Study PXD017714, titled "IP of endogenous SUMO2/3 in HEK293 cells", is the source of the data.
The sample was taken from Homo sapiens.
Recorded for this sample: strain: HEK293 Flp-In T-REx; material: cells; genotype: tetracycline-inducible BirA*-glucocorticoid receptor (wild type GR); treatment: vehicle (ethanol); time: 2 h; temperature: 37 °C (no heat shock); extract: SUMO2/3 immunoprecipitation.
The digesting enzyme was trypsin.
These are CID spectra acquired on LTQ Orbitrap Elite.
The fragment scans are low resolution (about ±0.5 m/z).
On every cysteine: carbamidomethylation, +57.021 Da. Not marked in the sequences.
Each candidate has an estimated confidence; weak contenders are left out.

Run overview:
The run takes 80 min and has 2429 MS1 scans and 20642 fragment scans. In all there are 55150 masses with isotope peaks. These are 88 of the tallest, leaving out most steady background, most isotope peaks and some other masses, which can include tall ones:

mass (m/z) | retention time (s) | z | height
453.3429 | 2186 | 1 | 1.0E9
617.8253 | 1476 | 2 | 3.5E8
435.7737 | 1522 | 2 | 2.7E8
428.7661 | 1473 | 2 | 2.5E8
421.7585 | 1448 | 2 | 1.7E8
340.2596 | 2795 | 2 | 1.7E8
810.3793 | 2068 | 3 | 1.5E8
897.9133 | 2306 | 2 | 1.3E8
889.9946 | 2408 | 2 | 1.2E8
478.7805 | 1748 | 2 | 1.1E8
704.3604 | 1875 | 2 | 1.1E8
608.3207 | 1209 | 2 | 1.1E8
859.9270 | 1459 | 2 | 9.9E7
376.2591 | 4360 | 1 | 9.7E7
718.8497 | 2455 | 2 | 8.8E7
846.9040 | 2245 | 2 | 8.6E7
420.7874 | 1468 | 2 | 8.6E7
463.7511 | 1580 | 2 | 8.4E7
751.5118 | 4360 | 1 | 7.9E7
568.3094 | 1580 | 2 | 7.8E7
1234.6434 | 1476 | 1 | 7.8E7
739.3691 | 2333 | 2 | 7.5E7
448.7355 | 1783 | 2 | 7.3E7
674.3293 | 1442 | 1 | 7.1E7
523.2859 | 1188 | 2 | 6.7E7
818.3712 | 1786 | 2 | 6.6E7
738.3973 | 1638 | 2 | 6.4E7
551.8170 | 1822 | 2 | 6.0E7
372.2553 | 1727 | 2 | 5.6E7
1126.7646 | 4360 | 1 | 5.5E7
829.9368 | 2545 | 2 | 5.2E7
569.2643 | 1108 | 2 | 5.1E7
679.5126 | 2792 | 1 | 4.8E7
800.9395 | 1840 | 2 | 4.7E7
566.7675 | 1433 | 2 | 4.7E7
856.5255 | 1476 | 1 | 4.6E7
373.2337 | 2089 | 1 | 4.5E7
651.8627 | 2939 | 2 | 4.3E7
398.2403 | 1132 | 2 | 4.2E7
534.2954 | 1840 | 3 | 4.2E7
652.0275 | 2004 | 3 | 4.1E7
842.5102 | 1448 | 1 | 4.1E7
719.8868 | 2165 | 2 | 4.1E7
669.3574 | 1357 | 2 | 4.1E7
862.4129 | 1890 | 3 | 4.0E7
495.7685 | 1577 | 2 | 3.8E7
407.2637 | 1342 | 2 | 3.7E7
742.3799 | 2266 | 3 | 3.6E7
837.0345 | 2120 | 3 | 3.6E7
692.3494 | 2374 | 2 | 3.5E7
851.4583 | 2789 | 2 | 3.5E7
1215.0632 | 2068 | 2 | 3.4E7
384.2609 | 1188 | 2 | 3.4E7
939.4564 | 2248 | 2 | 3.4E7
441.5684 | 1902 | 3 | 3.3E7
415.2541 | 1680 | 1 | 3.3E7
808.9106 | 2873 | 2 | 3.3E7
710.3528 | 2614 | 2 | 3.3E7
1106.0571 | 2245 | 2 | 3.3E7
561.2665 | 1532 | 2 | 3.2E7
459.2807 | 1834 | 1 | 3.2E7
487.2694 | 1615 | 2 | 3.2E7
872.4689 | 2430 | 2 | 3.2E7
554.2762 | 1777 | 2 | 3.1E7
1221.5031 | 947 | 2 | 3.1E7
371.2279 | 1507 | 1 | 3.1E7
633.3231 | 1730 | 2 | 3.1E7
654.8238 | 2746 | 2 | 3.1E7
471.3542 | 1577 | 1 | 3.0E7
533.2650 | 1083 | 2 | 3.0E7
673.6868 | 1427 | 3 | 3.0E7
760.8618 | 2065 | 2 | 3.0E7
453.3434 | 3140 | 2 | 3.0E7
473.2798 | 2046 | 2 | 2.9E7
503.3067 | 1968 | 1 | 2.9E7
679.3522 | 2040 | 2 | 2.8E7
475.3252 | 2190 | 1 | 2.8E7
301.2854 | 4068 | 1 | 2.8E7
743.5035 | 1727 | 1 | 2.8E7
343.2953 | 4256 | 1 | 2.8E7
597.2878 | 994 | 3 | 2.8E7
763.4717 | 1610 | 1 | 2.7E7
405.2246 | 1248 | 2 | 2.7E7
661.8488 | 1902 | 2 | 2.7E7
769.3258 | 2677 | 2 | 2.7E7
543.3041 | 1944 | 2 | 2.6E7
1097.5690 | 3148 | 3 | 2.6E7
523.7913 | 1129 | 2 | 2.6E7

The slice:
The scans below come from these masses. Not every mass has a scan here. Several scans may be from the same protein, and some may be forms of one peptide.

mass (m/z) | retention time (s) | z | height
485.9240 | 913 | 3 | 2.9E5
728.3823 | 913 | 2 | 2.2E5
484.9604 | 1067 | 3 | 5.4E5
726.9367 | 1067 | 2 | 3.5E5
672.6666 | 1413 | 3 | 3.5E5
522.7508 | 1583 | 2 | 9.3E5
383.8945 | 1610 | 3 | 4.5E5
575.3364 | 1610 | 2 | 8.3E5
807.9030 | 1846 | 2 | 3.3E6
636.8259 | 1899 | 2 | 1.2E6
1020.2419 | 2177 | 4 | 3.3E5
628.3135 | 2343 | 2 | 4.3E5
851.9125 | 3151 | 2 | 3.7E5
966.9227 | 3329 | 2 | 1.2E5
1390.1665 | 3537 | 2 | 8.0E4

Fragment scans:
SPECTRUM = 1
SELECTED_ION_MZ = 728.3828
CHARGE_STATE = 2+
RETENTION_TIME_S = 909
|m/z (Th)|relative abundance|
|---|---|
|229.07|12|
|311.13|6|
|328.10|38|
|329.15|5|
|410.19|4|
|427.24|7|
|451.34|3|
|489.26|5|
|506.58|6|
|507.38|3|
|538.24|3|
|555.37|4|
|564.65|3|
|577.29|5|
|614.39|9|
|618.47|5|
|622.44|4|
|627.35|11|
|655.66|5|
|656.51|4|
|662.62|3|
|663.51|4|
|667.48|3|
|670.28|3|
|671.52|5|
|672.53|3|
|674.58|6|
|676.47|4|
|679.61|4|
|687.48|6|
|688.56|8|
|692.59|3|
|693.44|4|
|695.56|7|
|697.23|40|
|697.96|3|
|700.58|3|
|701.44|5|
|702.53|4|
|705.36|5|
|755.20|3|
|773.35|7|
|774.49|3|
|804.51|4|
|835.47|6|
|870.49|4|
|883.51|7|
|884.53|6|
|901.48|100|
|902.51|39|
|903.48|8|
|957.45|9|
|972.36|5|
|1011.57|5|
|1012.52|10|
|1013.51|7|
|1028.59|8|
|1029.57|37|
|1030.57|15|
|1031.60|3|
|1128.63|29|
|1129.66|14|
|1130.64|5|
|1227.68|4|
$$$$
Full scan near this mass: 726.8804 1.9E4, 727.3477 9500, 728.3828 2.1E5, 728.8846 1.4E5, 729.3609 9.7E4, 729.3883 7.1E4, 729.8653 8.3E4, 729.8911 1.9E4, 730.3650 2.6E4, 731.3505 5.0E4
Fragment annotation:
- y4+, 489.26
- y5+ +E, 618.47
- y6+ +S, 705.36
- y7+ +V, 804.51
- y8+ +P, 901.48
- y8++, 451.34
- y9+ +Q, 1029.57
- y10+ +V, 1128.63
- y11+ +V, 1227.68
- y11++, 614.39
- y12++ +N, 671.52
- b2+ +NN, 229.07
- b3+ +V, 328.10
- b4+ +V, 427.24
- b5+ +Q, 555.37
- y8-H2O+, 883.51
- y9-H2O+, 1011.57
- y9-NH3+, 1012.52
- b3-NH3+, 311.13
- b4-NH3+, 410.19
- b5-NH3+, 538.24
- y8+ isotope, 902.51
- y9-NH3+ isotope, 1013.51
- y9+ isotope, 1030.57
- y10+ isotope, 1129.66
Peptide: NNVVQPVSEEGRK, very strong, 99%

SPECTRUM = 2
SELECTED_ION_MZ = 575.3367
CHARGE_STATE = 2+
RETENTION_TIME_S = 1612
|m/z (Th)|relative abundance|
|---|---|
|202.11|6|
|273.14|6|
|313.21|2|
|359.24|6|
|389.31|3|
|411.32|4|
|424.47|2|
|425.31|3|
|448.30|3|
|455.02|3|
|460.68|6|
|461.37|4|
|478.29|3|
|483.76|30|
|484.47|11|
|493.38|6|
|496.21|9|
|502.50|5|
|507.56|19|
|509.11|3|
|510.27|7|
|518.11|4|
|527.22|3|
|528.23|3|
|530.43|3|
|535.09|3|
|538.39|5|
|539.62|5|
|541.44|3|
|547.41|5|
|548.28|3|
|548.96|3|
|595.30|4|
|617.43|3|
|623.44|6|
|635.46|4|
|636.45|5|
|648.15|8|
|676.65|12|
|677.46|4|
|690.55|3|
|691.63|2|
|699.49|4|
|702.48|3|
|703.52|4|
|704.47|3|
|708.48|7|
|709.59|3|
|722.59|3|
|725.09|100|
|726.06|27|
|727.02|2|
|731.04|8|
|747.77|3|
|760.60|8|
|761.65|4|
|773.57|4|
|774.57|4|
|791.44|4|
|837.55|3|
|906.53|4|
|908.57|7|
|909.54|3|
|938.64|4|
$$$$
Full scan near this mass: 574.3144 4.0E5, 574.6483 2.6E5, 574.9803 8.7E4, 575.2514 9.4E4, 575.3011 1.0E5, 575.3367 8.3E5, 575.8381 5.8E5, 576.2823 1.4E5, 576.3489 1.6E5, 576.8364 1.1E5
Fragment annotation:
- y3+ +PDK, 359.24
- y4+ +H, 496.21
- y5+ +V, 595.30
- y6+ +L, 708.48
- y8+ +SI, 908.57
- b7+, 791.44
- y4-H2O+, 478.29
- b4-NH3+, 425.31
- b5-NH3+, 538.39
- b6-H2O+, 636.45
- b7-H2O+, 773.57
- b7-NH3+, 774.57
- y6+ isotope, 709.59
- y8+ isotope, 909.54
Peptide: QLSILVHPDK, strong, 90%

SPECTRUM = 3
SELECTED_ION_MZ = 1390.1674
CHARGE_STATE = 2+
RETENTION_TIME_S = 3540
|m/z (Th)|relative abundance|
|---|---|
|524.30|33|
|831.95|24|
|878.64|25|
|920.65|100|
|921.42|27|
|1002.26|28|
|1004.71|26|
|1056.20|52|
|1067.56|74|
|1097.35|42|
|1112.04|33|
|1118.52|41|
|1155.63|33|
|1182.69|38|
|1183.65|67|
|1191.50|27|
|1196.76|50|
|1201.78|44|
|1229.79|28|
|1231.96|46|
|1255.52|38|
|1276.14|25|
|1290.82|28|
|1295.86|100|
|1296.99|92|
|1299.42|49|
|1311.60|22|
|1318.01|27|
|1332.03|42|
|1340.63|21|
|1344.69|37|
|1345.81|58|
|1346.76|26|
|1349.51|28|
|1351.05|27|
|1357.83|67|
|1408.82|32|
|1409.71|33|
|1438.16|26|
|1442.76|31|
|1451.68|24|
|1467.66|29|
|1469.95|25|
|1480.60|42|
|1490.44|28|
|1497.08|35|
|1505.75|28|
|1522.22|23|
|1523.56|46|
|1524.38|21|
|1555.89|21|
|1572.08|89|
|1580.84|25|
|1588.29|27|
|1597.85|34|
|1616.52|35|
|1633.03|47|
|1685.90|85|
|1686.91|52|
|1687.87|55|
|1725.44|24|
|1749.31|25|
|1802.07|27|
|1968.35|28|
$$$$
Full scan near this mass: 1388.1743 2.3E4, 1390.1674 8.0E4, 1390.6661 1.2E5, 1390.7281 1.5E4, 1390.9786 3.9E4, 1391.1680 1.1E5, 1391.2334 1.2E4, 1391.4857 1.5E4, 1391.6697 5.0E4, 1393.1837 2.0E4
Fragment annotation:
- y4+, 524.30
- y7+ +PLW, 920.65
- y8+ +M(+15.99), 1067.56
- y9+ +D, 1182.69
- y10+ +L, 1295.86
- y11+ +L, 1408.82
- y12+ +Y, 1572.08
- y13+ +N, 1685.90
- b15+, 1597.85
- b12-NH3+, 1191.50
- b14-NH3+, 1467.66
- b15-NH3+, 1580.84
- y10+ isotope, 1296.99
- y11+ isotope, 1409.71
- y13+ isotope, 1686.91
Peptide: SDSVTDSGPTFNYLLDM(+15.99)PLWYLTK, strong, 90%

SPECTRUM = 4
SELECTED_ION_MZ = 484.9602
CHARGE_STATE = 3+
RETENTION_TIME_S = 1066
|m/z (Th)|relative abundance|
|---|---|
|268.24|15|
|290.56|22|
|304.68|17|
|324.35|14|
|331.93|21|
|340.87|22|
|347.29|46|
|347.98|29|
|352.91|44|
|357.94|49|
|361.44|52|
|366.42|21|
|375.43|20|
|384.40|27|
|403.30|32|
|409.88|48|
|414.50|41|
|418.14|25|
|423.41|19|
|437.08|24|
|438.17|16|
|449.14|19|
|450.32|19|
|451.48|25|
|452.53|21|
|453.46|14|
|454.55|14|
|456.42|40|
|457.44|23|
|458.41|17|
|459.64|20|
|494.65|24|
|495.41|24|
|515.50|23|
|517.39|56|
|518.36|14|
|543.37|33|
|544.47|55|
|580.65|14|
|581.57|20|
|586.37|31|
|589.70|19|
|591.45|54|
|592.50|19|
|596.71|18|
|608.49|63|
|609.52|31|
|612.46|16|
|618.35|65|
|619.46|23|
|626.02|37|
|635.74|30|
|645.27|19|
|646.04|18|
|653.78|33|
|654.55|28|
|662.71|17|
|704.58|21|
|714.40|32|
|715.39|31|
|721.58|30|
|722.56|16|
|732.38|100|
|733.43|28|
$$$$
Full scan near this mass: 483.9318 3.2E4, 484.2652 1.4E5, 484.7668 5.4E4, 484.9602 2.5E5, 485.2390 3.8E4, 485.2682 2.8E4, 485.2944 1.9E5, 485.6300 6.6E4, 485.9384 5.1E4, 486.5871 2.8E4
Fragment annotation:
- y4+, 403.30
- y5+ +N, 517.39
- y6+ +T, 618.35
- y7+ +N, 732.38
- y8++ +L, 423.41
- b5+, 608.49
- b6+ +L, 721.58
- b6++, 361.44
- b2-NH3+, 268.24
- y5+ isotope, 518.36
- b5+ isotope, 609.52
- y6+ isotope, 619.46
- b6+ isotope, 722.56
- y7+ isotope, 733.43
Peptide: KRPLLLNTNGAQK, very strong, 99%

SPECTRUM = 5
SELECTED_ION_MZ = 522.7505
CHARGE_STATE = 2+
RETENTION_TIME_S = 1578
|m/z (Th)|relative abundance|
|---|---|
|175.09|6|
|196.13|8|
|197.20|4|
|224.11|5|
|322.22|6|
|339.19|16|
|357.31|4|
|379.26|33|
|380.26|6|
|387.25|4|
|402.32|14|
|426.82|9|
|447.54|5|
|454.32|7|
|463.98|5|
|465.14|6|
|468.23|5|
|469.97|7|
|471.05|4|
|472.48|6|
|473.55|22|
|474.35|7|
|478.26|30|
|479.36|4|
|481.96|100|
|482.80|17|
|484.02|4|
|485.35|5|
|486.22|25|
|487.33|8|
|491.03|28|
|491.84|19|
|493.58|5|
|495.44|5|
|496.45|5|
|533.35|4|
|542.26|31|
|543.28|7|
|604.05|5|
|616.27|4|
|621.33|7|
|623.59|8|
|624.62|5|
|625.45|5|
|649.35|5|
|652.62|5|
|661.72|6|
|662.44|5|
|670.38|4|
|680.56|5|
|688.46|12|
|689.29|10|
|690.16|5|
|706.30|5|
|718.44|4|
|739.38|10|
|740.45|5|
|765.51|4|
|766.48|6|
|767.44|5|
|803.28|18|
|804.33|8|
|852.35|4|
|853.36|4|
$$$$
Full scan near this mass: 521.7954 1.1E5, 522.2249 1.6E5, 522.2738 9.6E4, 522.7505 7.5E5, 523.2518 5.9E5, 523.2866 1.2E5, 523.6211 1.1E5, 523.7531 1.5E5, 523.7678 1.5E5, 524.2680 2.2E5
Fragment annotation:
- y1+ +R, 175.09
- y2+ +F, 322.22
- y3+ +G, 379.26
- y4+ +Y, 542.26
- y6+ +NM(+15.99), 803.28
- y6++, 402.32
- b2-H2O+, 224.11
- b3-NH3+, 339.19
- b4-NH3+, 486.22
- b6-NH3+, 706.30
- b7-H2O+, 852.35
- b7-NH3+, 853.36
- y3+ isotope, 380.26
- b4-NH3+ isotope, 487.33
- y4+ isotope, 543.28
- y6+ isotope, 804.33
Peptide: QLNM(+15.99)YGFR, very strong, 99%

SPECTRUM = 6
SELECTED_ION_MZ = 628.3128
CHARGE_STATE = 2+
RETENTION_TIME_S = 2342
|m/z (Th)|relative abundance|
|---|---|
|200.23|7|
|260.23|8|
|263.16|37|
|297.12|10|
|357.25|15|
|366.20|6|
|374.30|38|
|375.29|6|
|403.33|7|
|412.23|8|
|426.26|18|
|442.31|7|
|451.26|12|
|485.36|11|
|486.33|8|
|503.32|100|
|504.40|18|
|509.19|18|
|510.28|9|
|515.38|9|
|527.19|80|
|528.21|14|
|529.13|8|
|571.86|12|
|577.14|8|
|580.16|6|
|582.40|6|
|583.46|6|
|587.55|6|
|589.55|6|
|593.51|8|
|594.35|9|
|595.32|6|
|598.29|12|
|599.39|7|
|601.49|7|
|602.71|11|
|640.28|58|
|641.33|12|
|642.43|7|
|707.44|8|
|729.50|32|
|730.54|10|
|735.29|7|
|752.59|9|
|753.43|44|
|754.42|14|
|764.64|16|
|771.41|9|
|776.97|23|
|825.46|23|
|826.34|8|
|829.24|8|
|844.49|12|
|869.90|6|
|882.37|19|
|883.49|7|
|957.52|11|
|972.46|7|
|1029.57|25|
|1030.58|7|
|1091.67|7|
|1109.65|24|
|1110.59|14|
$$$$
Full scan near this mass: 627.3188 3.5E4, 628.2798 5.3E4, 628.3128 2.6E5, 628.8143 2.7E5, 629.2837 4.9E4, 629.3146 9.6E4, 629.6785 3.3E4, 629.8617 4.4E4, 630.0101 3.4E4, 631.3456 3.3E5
Fragment annotation:
- y2+ +IK, 260.23
- y3+ +N, 374.30
- y4+ +E, 503.32
- y6+ +LL, 729.50
- y7+ +D, 844.49
- b3+ +(-17.03)-QGQ, 297.12
- b4+ +D, 412.23
- b5+ +D, 527.19
- b6+ +L, 640.28
- b7+ +L, 753.43
- b8+ +E, 882.37
- b10+ +NI, 1109.65
- y3-NH3+, 357.25
- y4-H2O+, 485.36
- b5-H2O+, 509.19
- b7-H2O+, 735.29
- b10-H2O+, 1091.67
- y3+ isotope, 375.29
- y4+ isotope, 504.40
- b5+ isotope, 528.21
- b6+ isotope, 641.33
- y6+ isotope, 730.54
- b7+ isotope, 754.42
- b8+ isotope, 883.49
- b10+ isotope, 1110.59
Peptide: (-17.03)-QGQDDLLENIK, very strong, 99%

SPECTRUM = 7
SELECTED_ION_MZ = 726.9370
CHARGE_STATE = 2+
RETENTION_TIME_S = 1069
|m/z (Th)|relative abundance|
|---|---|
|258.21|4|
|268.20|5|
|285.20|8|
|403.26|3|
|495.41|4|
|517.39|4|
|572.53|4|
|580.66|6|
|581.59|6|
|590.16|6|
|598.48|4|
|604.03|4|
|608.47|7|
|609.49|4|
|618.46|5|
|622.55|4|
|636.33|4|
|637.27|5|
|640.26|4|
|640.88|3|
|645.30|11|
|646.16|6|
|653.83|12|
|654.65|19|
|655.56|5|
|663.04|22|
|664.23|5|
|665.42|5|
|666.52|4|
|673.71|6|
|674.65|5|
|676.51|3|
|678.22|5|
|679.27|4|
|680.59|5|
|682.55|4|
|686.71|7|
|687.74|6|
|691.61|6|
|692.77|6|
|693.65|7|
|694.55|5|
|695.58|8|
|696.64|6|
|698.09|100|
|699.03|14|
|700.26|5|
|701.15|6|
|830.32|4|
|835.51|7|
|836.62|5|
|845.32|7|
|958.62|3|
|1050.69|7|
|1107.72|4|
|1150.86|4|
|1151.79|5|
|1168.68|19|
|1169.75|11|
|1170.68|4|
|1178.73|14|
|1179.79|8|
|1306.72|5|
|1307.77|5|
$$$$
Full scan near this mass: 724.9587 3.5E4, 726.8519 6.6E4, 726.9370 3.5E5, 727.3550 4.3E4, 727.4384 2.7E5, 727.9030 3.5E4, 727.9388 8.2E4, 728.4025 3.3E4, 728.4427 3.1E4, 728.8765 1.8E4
The same neutral mass as scan 4, at another charge and at about the same time. Shared peaks include that scan's b5+, y4+, y5+ and y6+.
Fragment annotation:
- y4+, 403.26
- y5+ +N, 517.39
- y6+ +T, 618.46
- y9+ +LLN, 958.62
- y11+ +PL, 1168.68
- y12++ +R, 663.04
- b2+ +KR, 285.20
- b4+ +PL, 495.41
- b5+ +L, 608.47
- b7+ +LN, 835.51
- b9+ +TN, 1050.69
- b10+ +G, 1107.72
- b11+ +A, 1178.73
- y2-NH3+, 258.21
- b2-NH3+, 268.20
- b12++ or y12-H2O++, 653.83
- y11+ isotope, 1169.75
- b11+ isotope, 1179.79
Peptide: KRPLLLNTNGAQK, very strong, 99%

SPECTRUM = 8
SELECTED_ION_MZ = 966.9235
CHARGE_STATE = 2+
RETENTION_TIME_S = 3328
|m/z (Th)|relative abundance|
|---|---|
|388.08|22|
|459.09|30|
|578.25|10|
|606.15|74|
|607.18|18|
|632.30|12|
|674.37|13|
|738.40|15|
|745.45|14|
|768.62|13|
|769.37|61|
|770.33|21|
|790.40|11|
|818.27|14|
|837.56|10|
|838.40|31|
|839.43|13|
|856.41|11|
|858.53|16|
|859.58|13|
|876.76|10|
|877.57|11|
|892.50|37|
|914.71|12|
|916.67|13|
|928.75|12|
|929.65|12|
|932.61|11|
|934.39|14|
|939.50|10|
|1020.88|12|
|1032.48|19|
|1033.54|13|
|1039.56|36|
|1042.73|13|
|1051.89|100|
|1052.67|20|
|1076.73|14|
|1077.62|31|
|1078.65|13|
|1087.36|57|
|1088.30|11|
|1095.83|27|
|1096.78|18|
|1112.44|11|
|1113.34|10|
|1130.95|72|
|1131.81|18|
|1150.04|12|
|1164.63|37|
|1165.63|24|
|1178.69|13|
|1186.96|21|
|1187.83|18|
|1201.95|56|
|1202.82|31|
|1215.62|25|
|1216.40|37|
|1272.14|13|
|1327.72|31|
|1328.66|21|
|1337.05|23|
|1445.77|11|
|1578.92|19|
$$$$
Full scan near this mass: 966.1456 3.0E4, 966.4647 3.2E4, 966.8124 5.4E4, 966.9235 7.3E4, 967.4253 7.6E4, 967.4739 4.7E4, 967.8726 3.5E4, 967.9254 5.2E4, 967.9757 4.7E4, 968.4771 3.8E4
Fragment annotation:
- y5+, 738.40
- y8+ +LPE, 1077.62
- y9+ +S, 1164.63
- y10+ +Y, 1327.72
- b3+ +(-17.03)-QEM(+15.99), 388.08
- b4+ +A, 459.09
- b5+ +F, 606.15
- b6+ +Y, 769.37
- b7+ +S, 856.41
- b7-H2O+, 838.40
- a5+, 578.25
- b5+ isotope, 607.18
- b6+ isotope, 770.33
- b7-H2O+ isotope, 839.43
- y8+ isotope, 1078.65
- y9+ isotope, 1165.63
- y10+ isotope, 1328.66
Peptide: (-17.03)-QEM(+15.99)AFYSLPEFEEWK, strong, 90%

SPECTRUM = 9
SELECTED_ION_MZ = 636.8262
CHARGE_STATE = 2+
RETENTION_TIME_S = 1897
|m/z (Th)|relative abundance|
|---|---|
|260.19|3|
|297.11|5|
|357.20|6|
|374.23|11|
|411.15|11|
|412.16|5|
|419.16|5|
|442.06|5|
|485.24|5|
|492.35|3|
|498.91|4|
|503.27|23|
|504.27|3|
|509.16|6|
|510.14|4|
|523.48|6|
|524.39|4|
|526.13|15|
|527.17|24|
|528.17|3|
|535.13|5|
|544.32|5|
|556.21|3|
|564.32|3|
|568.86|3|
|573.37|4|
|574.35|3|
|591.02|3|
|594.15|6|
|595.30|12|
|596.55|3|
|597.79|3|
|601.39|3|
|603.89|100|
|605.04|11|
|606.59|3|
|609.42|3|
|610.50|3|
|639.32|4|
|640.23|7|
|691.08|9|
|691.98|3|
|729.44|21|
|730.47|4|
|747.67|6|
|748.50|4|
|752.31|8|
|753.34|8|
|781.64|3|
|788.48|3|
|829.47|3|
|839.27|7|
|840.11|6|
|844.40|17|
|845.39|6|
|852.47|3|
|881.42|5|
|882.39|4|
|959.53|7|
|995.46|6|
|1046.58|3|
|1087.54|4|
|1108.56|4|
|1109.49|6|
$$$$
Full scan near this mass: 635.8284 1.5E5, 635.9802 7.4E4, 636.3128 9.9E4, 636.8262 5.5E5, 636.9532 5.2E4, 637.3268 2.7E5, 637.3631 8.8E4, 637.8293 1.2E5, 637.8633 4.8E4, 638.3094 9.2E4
Against scan 6, the neutral mass is about 17.03 Da heavier. Recurring here: scan 6's y2+, y3+, y4+, y6+ and y7+.
Fragment annotation:
- y2+ +IK, 260.19
- y3+ +N, 374.23
- y4+ +E, 503.27
- y6+ +LL, 729.44
- y7+ +D, 844.40
- y8+ +D, 959.53
- y9+ +Q, 1087.54
- y3-NH3+, 357.20
- y4-H2O+, 485.24
- b3-NH3+, 297.11
- b4-H2O+, 411.15
- b5-H2O+, 526.13
- b5-NH3+, 527.17
- b6-H2O+, 639.32
- b6-NH3+, 640.23
- b7-H2O+, 752.31
- b8-H2O+, 881.42
- b9-H2O+, 995.46
- b10-H2O+, 1108.56
- b10-NH3+, 1109.49
- y4+ isotope, 504.27
- b5-NH3+ isotope, 528.17
- y6+ isotope, 730.47
- y7+ isotope, 845.39
Peptide: QGQDDLLENIK, very strong, 99%

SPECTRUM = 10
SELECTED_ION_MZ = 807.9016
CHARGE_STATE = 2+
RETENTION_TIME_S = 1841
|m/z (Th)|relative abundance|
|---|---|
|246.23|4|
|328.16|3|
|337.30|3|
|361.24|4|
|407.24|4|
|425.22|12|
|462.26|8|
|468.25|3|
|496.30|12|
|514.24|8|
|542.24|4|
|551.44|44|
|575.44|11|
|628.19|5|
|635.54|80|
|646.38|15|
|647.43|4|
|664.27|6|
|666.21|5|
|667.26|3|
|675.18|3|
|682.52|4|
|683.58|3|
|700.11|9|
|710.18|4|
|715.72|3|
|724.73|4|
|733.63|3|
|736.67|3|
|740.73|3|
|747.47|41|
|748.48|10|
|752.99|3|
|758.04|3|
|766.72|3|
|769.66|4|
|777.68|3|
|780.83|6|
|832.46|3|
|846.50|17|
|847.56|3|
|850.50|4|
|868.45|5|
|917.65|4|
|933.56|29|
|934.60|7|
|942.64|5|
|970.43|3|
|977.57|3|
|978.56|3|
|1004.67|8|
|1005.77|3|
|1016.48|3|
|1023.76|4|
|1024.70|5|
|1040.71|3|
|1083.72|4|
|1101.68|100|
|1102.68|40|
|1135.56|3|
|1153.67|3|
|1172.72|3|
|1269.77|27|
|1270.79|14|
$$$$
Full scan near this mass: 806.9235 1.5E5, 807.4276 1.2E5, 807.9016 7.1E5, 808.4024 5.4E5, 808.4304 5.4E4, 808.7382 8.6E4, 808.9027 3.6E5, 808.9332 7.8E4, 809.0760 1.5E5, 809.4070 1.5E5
Fragment annotation:
- y2+ +AR, 246.23
- y3+ +D, 361.24
- y4+ +T, 462.26
- y5+ +L, 575.44
- y6+ +A, 646.38
- y7+ +T, 747.47
- y8+ +V, 846.50
- y9+ +S, 933.56
- y10+ +A, 1004.67
- y11+ +P, 1101.68
- y11++, 551.44
- y12+ +A, 1172.72
- y13+ +P, 1269.77
- y13++, 635.54
- y14++ +E, 700.11
- b5+, 514.24
- b9+, 868.45
- b12+ +TAL, 1153.67
- y11-H2O+, 1083.72
- b3-H2O+, 328.16
- b4-H2O+, 425.22
- b5-H2O+, 496.30
- b7-H2O+, 664.27
- b9-H2O+, 850.50
- b12-H2O+, 1135.56
- y6+ isotope, 647.43
- y7+ isotope, 748.48
- y8+ isotope, 847.56
- y9+ isotope, 934.60
- y10+ isotope, 1005.77
- y11+ isotope, 1102.68
- y13+ isotope, 1270.79
Peptide: ESEPAPASVTALTDAR, very strong, 99%

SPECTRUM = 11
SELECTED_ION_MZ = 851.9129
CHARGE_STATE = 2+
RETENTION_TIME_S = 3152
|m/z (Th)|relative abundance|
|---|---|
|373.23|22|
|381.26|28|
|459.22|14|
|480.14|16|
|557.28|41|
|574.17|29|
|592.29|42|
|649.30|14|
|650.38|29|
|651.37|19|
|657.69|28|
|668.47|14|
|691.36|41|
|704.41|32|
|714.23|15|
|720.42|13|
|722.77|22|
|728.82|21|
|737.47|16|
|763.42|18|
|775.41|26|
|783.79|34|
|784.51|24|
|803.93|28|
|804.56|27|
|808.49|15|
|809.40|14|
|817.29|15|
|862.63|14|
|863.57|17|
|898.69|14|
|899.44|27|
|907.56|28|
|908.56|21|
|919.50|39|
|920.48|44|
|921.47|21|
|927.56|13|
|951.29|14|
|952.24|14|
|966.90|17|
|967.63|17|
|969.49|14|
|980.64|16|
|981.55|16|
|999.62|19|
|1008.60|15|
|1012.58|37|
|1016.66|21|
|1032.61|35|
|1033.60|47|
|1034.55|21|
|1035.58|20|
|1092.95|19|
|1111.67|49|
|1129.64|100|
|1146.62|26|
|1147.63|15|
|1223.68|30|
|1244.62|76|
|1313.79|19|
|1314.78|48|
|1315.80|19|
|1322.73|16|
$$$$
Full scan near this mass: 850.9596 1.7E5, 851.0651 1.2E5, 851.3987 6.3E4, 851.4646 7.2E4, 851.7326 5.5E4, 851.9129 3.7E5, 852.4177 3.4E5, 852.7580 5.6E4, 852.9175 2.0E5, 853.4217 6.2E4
Fragment annotation:
- y5+, 592.29
- y6+ +V, 691.36
- y7+ +L, 804.56
- y9+ +DL, 1032.61
- y10+ +P, 1129.64
- y11+ +D, 1244.62
- b4+, 459.22
- b8+, 899.44
- b9+ +L, 1012.58
- b10+ +V, 1111.67
- b12+ +DS, 1313.79
- y3-NH3+, 373.23
- b5-NH3+, 557.28
Peptide: (-17.03)-QFSIDPDLLVDSENK, very strong, 98%

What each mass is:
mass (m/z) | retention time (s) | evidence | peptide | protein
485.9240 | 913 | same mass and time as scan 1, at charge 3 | NNVVQPVSEEGRK | HSF2
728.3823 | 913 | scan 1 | NNVVQPVSEEGRK | HSF2
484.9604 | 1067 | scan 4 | KRPLLLNTNGAQK | HSF2
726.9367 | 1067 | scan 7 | KRPLLLNTNGAQK | HSF2
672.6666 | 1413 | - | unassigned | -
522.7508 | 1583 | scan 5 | QLNM(+15.99)YGFR | HSF1 (or a close relative)
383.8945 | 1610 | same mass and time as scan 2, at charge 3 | QLSILVHPDK | DNAJC8
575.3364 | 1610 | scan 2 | QLSILVHPDK | DNAJC8
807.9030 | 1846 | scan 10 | ESEPAPASVTALTDAR | HSF1
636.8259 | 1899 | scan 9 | QGQDDLLENIK | HSF2
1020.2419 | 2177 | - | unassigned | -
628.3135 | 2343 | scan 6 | (-17.03)-QGQDDLLENIK | HSF2
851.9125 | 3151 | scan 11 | (-17.03)-QFSIDPDLLVDSENK | a variant or close relative of HSF2
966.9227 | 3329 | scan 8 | (-17.03)-QEM(+15.99)AFYSLPEFEEWK | TOP2A
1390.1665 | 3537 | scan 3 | SDSVTDSGPTFNYLLDM(+15.99)PLWYLTK | TOP2A

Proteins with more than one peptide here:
- Scans 1, 4, 6, 7, 9 and 11: 4 peptides of Heat shock factor protein 2 (HSF2, Q03933) or of its close relatives.
- Scans 3 and 8: 2 peptides of DNA topoisomerase 2-alpha (TOP2A, P11388). These scans cover residues 585-599 and 1115-1138 of its 1531 residues.
- Scans 5 and 10: 2 peptides of Heat shock factor protein 1 (HSF1, Q00613). These scans cover residues 72-79 and 337-352 of its 529 residues. 1 of the peptides could also come from a close relative.